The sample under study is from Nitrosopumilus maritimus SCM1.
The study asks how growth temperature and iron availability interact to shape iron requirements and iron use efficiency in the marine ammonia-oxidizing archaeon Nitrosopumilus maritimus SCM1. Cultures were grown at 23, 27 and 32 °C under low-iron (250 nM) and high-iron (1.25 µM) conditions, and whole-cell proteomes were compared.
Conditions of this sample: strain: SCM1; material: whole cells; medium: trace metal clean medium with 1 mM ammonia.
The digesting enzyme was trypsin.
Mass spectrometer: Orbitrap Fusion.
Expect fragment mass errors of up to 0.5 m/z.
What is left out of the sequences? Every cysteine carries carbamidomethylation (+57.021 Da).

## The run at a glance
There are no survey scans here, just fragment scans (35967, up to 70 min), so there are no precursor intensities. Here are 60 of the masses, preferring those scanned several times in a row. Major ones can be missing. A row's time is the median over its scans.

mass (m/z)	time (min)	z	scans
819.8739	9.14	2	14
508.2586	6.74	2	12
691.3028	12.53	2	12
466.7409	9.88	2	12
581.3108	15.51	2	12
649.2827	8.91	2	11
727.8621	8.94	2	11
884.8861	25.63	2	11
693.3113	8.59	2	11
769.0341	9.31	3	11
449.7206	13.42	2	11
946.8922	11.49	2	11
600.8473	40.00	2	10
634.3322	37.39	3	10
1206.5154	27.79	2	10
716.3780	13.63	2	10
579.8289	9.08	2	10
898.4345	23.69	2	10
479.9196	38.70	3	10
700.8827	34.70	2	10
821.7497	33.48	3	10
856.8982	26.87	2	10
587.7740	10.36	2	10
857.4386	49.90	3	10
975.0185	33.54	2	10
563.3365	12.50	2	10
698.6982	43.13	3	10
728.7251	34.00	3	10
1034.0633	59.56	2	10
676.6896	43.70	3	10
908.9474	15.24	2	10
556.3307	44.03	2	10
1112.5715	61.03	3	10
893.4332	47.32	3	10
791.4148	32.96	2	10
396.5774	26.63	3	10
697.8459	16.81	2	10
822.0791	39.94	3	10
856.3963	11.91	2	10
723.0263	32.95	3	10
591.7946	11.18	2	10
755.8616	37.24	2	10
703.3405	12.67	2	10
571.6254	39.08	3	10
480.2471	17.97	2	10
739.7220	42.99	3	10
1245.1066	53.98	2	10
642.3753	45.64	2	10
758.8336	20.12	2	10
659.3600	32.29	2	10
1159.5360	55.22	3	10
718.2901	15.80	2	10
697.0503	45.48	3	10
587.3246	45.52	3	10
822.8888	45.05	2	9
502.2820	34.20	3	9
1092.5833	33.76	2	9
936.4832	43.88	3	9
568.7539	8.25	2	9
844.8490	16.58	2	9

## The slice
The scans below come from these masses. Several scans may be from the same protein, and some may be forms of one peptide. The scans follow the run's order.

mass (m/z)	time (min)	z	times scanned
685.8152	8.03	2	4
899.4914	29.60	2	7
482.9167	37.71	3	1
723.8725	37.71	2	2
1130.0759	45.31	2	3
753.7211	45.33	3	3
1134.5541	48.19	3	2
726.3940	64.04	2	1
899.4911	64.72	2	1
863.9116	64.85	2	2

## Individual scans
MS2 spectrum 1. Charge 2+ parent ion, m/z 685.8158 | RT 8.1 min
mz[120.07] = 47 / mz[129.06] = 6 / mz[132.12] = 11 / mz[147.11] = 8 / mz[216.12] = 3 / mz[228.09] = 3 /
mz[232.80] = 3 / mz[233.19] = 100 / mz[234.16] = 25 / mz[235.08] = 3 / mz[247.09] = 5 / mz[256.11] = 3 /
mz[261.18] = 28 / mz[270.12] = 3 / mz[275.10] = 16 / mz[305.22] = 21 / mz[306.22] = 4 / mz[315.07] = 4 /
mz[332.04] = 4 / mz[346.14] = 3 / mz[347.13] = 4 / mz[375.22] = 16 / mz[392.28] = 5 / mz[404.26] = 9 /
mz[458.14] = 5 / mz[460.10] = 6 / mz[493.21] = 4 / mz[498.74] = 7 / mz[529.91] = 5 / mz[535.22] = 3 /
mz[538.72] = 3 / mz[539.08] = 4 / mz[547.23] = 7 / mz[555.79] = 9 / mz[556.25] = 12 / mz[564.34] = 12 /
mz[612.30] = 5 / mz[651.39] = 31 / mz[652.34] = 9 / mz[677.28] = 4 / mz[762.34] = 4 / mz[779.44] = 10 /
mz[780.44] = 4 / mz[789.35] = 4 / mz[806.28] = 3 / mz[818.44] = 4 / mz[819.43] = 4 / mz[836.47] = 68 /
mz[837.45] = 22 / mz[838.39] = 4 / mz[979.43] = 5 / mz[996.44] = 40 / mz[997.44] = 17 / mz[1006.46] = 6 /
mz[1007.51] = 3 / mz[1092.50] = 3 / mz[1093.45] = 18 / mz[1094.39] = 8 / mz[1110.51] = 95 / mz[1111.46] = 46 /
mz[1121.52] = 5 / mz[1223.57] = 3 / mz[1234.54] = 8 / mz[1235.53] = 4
Putative peptide: FINCGQSCVASK 99%
Source protein: Aldehyde dehydrogenase (Nmar_1608, A9A626)
Peak identities: 129.06 y1-H2O, 147.11 y1, 216.12 y2-H2O, 233.19 a2, 234.16 y2, 261.18 b2, 305.22 y3, 375.22 b3, 404.26 y4, 498.74 y9 2+, 535.22 b4, 547.23 y5-NH3, 555.79 y10 2+, 564.34 y5, 612.30 y11 2+, 651.39 y6, 652.34 y6 isotope, 762.34 y7-NH3, 779.44 y7, 780.44 y7 isotope, 789.35 b7-H2O, 818.44 y8-H2O, 819.43 y8-NH3, 836.47 y8, 837.45 y8 isotope, 979.43 y9-NH3, 996.44 y9, 997.44 y9 isotope, 1092.50 y10-H2O, 1093.45 y10-NH3, 1094.39 y10-NH3 isotope, 1110.51 y10, 1111.46 y10 isotope, 1223.57 y11

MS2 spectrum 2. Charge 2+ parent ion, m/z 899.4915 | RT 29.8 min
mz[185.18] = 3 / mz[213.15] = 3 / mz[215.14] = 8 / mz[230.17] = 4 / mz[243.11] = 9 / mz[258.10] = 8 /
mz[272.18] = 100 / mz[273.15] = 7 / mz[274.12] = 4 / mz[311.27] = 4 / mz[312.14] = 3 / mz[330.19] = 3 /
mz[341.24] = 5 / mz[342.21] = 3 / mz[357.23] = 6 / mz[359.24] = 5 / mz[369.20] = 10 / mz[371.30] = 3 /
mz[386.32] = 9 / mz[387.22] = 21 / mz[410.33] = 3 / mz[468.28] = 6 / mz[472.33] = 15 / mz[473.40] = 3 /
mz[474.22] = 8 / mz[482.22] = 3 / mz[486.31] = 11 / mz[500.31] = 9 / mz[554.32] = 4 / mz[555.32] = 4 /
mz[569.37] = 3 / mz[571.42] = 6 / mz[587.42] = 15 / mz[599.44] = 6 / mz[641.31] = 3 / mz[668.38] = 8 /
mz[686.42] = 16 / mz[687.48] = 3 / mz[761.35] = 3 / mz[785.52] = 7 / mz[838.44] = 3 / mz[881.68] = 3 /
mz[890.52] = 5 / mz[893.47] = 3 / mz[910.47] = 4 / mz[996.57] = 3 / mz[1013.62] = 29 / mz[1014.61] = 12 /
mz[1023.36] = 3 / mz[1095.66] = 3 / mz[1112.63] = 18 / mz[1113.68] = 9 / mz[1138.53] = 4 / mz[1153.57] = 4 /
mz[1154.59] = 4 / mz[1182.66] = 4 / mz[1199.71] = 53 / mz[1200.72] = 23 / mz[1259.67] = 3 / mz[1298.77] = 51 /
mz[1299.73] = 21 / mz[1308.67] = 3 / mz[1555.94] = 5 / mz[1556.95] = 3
Putative peptide: IESGIVSVNNVVISDPR 95%
Source protein: Aldehyde dehydrogenase (Nmar_1608, A9A626)
Peak identities: 215.14 a2, 243.11 b2, 272.18 y2, 330.19 b3, 359.24 a4, 369.20 b4-H2O or y3-H2O, 387.22 y3 or b4, 472.33 a5, 474.22 y4, 482.22 b5-H2O, 500.31 b5, 569.37 y5-H2O, 571.42 a6, 587.42 y5, 599.44 b6, 686.42 b7 or y6, 890.52 p-H2O 2+, 1013.62 y9, 1014.61 y9 isotope, 1112.63 y10 or b11, 1182.66 y11-NH3, 1199.71 y11, 1200.72 y11 isotope, 1298.77 y12, 1299.73 y12 isotope, 1555.94 y15, 1556.95 y15 isotope

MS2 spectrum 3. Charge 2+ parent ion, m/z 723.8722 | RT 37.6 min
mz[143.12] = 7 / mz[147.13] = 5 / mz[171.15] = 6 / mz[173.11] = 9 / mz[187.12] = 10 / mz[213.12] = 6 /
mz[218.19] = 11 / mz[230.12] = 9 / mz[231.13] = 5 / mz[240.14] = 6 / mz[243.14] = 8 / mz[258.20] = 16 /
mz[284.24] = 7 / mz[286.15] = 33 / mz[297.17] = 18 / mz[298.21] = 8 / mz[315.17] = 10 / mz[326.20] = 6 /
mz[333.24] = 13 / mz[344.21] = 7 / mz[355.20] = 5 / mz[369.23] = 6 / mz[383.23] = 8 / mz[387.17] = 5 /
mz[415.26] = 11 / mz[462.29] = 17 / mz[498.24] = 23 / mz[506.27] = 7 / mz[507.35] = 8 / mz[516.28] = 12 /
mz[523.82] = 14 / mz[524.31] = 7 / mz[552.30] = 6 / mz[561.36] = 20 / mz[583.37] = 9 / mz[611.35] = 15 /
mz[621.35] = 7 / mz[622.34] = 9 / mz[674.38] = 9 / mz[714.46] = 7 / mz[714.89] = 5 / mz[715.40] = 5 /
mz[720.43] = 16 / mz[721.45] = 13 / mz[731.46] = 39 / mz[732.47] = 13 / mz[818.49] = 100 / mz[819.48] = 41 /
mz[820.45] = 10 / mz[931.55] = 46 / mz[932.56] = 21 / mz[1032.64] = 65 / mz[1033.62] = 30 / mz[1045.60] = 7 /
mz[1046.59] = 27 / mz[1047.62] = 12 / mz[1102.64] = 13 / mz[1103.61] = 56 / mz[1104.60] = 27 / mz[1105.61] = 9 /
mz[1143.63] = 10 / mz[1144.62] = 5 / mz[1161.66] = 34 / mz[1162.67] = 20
Putative peptide: DGLETISGIVEDAK 99%
Source protein: Aldehyde dehydrogenase (Nmar_1608, A9A626)
Peak identities: 147.13 y1, 173.11 b2, 218.19 y2, 258.20 a3, 286.15 b3, 315.17 y3-H2O, 333.24 y3, 387.17 a4, 415.26 b4, 462.29 y4, 498.24 b5-H2O, 516.28 b5, 561.36 y5, 611.35 b6-H2O, 674.38 y6, 714.46 y7-NH3, 714.89 p-H2O 2+, 731.46 y7, 732.47 y7 isotope, 818.49 y8, 819.48 y8 isotope, 931.55 y9, 932.56 y9 isotope, 1032.64 y10, 1033.62 y10 isotope, 1143.63 y11-H2O, 1161.66 y11, 1162.67 y11 isotope

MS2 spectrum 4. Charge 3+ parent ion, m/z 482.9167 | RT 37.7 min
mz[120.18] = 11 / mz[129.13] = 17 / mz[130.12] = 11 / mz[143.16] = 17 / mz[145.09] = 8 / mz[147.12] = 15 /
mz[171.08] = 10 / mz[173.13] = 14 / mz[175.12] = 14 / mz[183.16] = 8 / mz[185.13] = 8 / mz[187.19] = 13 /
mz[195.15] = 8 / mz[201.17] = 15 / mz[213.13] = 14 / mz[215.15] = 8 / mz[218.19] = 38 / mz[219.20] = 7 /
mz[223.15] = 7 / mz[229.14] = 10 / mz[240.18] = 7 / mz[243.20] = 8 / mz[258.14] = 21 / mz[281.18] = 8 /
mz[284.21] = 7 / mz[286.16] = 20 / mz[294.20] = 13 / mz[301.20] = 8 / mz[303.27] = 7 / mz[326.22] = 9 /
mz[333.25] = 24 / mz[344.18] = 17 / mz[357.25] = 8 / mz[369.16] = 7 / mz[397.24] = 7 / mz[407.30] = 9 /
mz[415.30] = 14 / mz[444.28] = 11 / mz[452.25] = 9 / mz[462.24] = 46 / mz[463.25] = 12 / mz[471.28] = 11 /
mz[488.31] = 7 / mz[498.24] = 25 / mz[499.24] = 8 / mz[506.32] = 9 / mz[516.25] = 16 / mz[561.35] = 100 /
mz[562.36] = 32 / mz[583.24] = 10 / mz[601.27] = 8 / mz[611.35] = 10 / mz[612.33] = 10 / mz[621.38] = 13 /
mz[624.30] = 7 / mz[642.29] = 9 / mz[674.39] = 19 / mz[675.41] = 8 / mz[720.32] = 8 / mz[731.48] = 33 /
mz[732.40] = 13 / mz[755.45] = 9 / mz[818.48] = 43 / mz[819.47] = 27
The same neutral mass as scan 3, at another charge and at about the same time. Shared peaks include scan 3's y1, y2, y3, y4, y5, y6, y7 and y8.
Putative peptide: DGLETISGIVEDAK 99%
Source protein: Aldehyde dehydrogenase (Nmar_1608, A9A626)
Peak identities: 129.13 y1-H2O, 145.09 a2, 147.12 y1, 173.13 b2, 201.17 y2-NH3, 218.19 y2, 258.14 a3, 281.18 y5 2+, 286.16 b3, 333.25 y3, 357.25 y7-H2O 2+, 397.24 b4-H2O, 415.30 b4, 462.24 y4, 463.25 y4 isotope, 488.31 a5, 498.24 b5-H2O, 499.24 b5-H2O isotope, 516.25 b5, 561.35 y5, 562.36 y5 isotope, 611.35 b6-H2O, 674.39 y6, 675.41 y6 isotope, 731.48 y7, 732.40 y7 isotope, 818.48 y8, 819.47 y8 isotope

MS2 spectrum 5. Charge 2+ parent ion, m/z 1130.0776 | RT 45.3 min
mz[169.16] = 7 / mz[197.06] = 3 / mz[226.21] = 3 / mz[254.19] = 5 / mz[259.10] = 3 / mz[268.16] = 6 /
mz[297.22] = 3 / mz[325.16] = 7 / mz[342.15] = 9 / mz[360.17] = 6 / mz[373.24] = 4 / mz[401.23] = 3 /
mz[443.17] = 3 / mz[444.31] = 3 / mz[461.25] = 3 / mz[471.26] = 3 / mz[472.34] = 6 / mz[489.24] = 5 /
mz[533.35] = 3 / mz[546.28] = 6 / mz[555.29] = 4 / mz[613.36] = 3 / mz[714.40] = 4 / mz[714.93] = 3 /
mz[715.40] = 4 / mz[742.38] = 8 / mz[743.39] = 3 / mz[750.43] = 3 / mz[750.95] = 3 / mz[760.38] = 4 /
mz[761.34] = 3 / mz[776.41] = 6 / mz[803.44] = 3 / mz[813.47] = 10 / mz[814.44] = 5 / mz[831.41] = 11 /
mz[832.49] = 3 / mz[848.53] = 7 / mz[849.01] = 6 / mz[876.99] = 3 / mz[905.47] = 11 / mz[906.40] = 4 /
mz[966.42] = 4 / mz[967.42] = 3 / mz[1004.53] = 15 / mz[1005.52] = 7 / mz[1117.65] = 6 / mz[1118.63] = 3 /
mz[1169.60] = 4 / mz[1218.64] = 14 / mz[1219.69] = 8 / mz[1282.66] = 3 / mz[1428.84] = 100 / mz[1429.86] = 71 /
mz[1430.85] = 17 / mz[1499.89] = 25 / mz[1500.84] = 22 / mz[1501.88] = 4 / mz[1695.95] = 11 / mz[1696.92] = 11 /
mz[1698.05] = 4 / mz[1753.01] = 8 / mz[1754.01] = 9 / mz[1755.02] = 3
Putative peptide: EETFGPVAPITIVENESDAIK 99%
Source protein: Aldehyde dehydrogenase (Nmar_1608, A9A626)
Peak identities: 259.10 b2, 342.15 b3-H2O, 360.17 b3, 489.24 b4-H2O, 533.35 y5, 546.28 b5-H2O, 714.93 y13 2+, 742.38 b7-H2O, 750.43 y14 2+, 760.38 b7, 776.41 y7, 803.44 a8, 813.47 b8-H2O, 831.41 b8, 832.49 b8 isotope, 848.53 y16 2+, 876.99 y17 2+, 905.47 y8, 906.40 y8 isotope, 1004.53 y9, 1005.52 y9 isotope, 1117.65 y10, 1118.63 y10 isotope, 1218.64 y11, 1219.69 y11 isotope, 1428.84 y13, 1429.86 y13 isotope, 1499.89 y14, 1500.84 y14 isotope, 1695.95 y16, 1696.92 y16 isotope, 1753.01 y17, 1754.01 y17 isotope

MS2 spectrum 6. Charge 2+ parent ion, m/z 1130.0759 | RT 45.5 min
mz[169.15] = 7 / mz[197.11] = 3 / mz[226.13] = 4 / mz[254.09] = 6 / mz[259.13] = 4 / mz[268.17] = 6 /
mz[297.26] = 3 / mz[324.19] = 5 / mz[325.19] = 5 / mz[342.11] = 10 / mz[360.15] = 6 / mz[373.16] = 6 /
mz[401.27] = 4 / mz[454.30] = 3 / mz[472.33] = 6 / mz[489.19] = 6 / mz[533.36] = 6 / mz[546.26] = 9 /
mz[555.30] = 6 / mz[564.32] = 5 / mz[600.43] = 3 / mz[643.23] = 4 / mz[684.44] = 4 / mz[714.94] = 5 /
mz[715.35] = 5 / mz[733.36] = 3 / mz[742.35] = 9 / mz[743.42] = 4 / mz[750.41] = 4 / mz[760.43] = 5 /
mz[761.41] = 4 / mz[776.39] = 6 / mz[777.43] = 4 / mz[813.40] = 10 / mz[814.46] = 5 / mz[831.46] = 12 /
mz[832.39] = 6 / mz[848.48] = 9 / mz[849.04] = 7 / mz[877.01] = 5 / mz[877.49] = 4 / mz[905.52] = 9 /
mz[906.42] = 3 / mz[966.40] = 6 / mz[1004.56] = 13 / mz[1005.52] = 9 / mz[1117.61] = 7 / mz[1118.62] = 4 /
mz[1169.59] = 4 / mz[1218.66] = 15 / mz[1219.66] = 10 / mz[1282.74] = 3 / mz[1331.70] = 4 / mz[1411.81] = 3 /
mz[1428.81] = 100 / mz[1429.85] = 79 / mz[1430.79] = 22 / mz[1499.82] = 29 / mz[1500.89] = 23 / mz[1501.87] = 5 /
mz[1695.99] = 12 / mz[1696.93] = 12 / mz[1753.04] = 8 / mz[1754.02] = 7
Same precursor as scan 5 and at about the same time. Shared peaks include that scan's y13, y13 2+, y14, y14 2+, y16, y16 2+, y17 and y17 2+.
Putative peptide: EETFGPVAPITIVENESDAIK 99%
Source protein: Aldehyde dehydrogenase (Nmar_1608, A9A626)
Peak identities: 259.13 b2, 342.11 b3-H2O, 360.15 b3, 489.19 b4-H2O, 533.36 y5, 546.26 b5-H2O, 564.32 b5, 643.23 b6-H2O, 714.94 y13 2+, 742.35 b7-H2O, 750.41 y14 2+, 760.43 b7, 776.39 y7, 777.43 y7 isotope, 813.40 b8-H2O, 831.46 b8, 832.39 b8 isotope, 848.48 y16 2+, 877.01 y17 2+, 905.52 y8, 906.42 y8 isotope, 1004.56 y9, 1005.52 y9 isotope, 1117.61 y10, 1118.62 y10 isotope, 1218.66 y11, 1219.66 y11 isotope, 1331.70 y12, 1411.81 y13-NH3, 1428.81 y13, 1429.85 y13 isotope, 1499.82 y14, 1500.89 y14 isotope, 1695.99 y16, 1696.93 y16 isotope, 1753.04 y17, 1754.02 y17 isotope

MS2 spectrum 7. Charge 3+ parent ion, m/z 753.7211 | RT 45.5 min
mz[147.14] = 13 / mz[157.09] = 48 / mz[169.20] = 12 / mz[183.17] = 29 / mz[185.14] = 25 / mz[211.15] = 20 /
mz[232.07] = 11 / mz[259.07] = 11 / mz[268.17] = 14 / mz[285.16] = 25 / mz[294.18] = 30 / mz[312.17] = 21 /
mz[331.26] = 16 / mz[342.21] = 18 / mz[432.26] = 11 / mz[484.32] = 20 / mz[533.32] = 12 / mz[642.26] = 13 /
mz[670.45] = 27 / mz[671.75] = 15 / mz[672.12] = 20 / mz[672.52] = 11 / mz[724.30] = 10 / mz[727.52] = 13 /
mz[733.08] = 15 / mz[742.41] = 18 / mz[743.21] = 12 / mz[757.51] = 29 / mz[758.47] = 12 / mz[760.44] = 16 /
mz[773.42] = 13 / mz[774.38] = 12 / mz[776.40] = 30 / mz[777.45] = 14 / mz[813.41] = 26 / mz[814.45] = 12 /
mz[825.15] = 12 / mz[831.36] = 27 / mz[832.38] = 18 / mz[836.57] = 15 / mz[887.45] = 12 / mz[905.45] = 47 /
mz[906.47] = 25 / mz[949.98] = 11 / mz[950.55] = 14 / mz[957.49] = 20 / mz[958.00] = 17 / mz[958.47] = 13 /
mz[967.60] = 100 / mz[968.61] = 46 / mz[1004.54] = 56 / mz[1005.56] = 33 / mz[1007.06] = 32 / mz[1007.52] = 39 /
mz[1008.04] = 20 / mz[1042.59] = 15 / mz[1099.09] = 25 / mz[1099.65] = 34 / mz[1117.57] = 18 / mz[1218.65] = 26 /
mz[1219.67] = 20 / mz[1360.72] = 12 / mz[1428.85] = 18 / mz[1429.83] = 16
The same neutral mass as scan 5, at another charge and at about the same time. The peaks in common include scan 5's b8, y5, y7, y8, y9, y10, y11 and y13.
Putative peptide: EETFGPVAPITIVENESDAIK 99%
Source protein: Aldehyde dehydrogenase (Nmar_1608, A9A626)
Peak identities: 147.14 y1, 259.07 b2, 331.26 y3, 342.21 b3-H2O, 533.32 y5, 742.41 b7-H2O or b14 2+, 760.44 b7, 776.40 y7, 777.45 y7 isotope, 813.41 b8-H2O, 814.45 b8-H2O isotope, 831.36 b8, 832.38 b8 isotope, 887.45 y8-H2O, 905.45 y8, 906.47 y8 isotope, 950.55 y18 2+, 1004.54 y9, 1005.56 y9 isotope, 1117.57 y10, 1218.65 y11, 1219.67 y11 isotope, 1428.85 y13, 1429.83 y13 isotope

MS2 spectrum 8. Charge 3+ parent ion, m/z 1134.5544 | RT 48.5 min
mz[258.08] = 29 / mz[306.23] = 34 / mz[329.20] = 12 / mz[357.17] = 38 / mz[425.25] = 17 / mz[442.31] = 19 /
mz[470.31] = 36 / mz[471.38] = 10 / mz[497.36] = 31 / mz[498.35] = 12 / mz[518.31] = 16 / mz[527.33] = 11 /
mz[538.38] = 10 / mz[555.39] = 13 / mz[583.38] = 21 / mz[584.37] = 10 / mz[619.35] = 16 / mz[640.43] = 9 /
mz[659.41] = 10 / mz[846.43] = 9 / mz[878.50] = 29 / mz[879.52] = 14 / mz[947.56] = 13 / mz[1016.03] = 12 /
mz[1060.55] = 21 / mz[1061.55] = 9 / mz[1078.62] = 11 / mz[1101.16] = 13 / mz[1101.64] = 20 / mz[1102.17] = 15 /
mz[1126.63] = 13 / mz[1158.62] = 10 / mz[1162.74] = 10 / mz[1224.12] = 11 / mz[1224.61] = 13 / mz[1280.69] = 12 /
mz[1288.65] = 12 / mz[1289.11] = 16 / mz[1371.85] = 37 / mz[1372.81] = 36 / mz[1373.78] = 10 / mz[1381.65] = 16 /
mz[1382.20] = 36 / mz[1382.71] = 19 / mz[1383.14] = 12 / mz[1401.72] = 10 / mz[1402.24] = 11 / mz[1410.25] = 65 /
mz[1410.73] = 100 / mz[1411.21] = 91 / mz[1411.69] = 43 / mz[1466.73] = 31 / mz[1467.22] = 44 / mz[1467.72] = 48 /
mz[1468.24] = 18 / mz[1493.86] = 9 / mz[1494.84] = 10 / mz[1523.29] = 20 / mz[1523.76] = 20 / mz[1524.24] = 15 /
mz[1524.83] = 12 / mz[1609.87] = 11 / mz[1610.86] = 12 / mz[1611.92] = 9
Putative peptide: GAEVLLGGEEMDGNGYFYKPTILTNITPDMR 99%
Source protein: Aldehyde dehydrogenase (Nmar_1608, A9A626)
Peak identities: 258.08 b3, 306.23 y2, 329.20 a4, 357.17 b4, 442.31 a5, 470.31 b5, 471.38 b5 isotope, 518.31 y4, 555.39 a6, 583.38 b6, 584.37 b6 isotope, 619.35 y5, 640.43 b7, 846.43 y7, 947.56 y8, 1060.55 y9, 1061.55 y9 isotope, 1101.16 y19 2+, 1158.62 y20 2+, 1162.74 b22-H2O 2+, 1224.12 y21 2+, 1288.65 y22 2+, 1371.85 y12, 1372.81 y12 isotope, 1381.65 y24 2+, 1410.25 y25 2+, 1466.73 y26 2+, 1523.29 y27 2+

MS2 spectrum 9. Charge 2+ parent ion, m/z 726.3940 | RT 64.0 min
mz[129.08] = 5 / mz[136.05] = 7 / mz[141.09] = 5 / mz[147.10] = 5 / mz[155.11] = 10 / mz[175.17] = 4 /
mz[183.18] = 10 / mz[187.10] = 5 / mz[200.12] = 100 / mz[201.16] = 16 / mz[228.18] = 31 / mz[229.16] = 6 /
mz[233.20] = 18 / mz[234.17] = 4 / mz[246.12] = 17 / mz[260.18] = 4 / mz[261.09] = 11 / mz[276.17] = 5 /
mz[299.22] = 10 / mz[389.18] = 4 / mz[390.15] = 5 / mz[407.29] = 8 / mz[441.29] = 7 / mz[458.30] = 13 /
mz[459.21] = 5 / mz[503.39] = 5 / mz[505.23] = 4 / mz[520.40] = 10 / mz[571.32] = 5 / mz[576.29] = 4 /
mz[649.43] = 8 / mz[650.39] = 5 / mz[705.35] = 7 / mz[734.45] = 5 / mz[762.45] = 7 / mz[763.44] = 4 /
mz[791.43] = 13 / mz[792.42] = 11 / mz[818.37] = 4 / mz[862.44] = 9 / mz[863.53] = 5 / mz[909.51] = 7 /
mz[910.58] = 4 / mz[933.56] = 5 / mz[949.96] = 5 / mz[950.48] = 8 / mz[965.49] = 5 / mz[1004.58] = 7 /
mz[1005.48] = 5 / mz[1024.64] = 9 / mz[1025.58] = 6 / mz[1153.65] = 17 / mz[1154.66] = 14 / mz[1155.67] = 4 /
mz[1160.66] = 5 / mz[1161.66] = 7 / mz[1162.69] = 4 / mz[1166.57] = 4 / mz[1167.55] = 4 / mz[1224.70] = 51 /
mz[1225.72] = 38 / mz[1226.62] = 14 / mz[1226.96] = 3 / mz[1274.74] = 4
Putative peptide: NIAEDFIELFIK 99%
Source protein: Aldehyde dehydrogenase (Nmar_1608, A9A626)
Peak identities: 129.08 y1-H2O, 147.10 y1, 200.12 a2, 228.18 b2, 260.18 y2, 299.22 b3, 407.29 y3, 503.39 y4-NH3, 520.40 y4, 649.43 y5, 762.45 y6, 763.44 y6 isotope, 909.51 y7, 910.58 y7 isotope, 1024.64 y8, 1025.58 y8 isotope, 1153.65 y9, 1154.66 y9 isotope, 1224.70 y10, 1225.72 y10 isotope

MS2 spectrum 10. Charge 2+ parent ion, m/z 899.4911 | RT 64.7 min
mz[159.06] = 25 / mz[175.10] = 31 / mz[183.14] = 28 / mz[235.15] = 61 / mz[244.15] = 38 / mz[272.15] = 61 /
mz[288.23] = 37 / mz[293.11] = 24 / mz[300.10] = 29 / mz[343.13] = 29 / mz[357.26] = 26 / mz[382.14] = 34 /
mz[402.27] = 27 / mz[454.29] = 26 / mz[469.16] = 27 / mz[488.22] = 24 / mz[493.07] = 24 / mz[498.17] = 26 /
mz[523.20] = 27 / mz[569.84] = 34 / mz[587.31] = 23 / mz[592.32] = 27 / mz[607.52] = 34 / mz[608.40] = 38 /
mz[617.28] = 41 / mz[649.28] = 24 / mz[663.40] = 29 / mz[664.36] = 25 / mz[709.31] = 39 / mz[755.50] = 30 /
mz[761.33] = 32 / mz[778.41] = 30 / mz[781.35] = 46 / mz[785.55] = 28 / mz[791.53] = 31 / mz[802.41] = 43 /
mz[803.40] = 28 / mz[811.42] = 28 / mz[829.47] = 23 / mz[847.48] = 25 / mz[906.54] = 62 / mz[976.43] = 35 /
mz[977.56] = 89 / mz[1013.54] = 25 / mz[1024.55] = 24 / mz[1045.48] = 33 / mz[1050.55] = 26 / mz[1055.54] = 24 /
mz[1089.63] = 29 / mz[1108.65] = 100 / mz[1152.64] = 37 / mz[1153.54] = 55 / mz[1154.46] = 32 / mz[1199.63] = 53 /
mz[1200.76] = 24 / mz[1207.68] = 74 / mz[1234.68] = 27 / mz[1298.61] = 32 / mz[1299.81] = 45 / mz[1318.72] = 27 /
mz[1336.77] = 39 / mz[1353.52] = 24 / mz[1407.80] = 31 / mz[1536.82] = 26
Same precursor as scan 2, but 35 min later. Shared peaks include that scan's y2, y5, y11 and y12.
Putative peptide: IESGIVSVNNVVISDPR 90%
Source protein: Aldehyde dehydrogenase (Nmar_1608, A9A626)
Peak identities: 175.10 y1, 272.15 y2, 587.31 y5, 778.41 y15 2+, 785.55 y7 or b8, 1013.54 y9 or b10, 1199.63 y11, 1200.76 y11 isotope, 1298.61 y12

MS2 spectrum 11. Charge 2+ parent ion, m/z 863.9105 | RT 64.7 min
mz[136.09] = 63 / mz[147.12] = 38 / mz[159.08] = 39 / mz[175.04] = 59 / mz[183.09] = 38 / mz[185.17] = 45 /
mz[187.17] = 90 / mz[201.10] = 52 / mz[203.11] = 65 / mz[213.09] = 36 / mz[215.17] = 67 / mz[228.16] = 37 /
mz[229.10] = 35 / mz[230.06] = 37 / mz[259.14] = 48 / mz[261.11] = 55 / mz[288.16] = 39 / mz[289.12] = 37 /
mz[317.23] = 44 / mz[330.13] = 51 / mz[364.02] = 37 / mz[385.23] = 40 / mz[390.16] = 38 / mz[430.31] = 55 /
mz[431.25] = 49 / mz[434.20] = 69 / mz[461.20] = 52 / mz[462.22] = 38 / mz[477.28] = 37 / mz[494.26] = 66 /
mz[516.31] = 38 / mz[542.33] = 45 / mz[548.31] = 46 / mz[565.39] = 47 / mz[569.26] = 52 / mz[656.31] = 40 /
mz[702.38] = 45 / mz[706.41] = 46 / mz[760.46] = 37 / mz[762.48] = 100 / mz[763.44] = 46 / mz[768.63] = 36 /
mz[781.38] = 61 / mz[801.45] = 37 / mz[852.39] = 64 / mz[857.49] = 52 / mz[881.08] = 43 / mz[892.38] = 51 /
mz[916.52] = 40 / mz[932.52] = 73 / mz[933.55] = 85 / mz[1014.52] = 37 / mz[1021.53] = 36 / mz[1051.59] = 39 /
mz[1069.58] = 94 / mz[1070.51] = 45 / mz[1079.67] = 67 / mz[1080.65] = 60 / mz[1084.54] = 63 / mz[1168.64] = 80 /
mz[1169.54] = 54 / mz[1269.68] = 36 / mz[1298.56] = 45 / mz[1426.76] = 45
Putative peptide: MANDSEFGLGASIWTK 99%
Source protein: Aldehyde dehydrogenase (Nmar_1608, A9A626)
Peak identities: 147.12 y1, 159.08 W immonium, 175.04 a2, 203.11 b2, 317.23 b3, 434.20 y3, 762.48 y7, 763.44 y7 isotope, 852.39 b8, 932.52 y9, 1079.67 y10

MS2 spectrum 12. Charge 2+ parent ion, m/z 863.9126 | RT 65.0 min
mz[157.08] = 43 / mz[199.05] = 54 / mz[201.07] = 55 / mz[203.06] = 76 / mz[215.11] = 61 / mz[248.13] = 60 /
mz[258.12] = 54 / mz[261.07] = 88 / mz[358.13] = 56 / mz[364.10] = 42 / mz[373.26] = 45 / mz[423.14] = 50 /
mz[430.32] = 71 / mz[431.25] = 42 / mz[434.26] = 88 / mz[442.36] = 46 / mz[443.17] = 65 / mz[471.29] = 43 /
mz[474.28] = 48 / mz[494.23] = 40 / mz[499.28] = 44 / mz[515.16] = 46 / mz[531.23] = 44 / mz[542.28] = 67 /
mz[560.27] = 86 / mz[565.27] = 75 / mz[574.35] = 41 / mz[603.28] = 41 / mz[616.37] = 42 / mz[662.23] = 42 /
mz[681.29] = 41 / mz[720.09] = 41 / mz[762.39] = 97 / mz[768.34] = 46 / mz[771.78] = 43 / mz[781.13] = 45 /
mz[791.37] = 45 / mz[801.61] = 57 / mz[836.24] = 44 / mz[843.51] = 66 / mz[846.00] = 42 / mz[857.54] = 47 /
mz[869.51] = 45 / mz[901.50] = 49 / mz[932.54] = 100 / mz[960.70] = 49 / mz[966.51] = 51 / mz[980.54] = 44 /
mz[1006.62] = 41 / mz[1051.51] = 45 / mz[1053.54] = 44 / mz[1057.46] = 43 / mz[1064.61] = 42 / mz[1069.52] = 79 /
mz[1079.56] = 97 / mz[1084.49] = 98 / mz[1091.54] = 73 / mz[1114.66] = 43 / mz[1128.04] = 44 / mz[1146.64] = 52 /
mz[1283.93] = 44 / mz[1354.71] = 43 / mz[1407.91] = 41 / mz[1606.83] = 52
Same precursor as scan 11 and at about the same time. The peaks in common include that scan's b2, y3, y7, y9 and y10.
Putative peptide: MANDSEFGLGASIWTK 90%
Source protein: Aldehyde dehydrogenase (Nmar_1608, A9A626)
Peak identities: 203.06 b2, 248.13 y2, 434.26 y3, 762.39 y7, 932.54 y9, 1079.56 y10

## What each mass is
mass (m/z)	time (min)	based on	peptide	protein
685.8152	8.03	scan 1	FINCGQSCVASK	Aldehyde dehydrogenase (A9A626)
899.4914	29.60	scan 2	IESGIVSVNNVVISDPR	Aldehyde dehydrogenase (A9A626)
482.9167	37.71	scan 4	DGLETISGIVEDAK	Aldehyde dehydrogenase (A9A626)
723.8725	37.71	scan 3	DGLETISGIVEDAK	Aldehyde dehydrogenase (A9A626)
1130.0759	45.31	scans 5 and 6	EETFGPVAPITIVENESDAIK	Aldehyde dehydrogenase (A9A626)
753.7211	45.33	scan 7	EETFGPVAPITIVENESDAIK	Aldehyde dehydrogenase (A9A626)
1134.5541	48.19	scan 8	GAEVLLGGEEMDGNGYFYKPTILTNITPDMR	Aldehyde dehydrogenase (A9A626)
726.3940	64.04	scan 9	NIAEDFIELFIK	Aldehyde dehydrogenase (A9A626)
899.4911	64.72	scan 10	IESGIVSVNNVVISDPR	Aldehyde dehydrogenase (A9A626)
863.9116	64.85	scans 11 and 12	MANDSEFGLGASIWTK	Aldehyde dehydrogenase (A9A626)

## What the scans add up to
- Scans 1, 2, 3, 4, 5, 6, 7, 8, 9, 10, 11 and 12: 7 peptides of Aldehyde dehydrogenase (Nmar_1608, A9A626). These scans cover residues 234-245, 252-263, 287-300, 303-333, 337-373 and 385-401 of its 443 residues.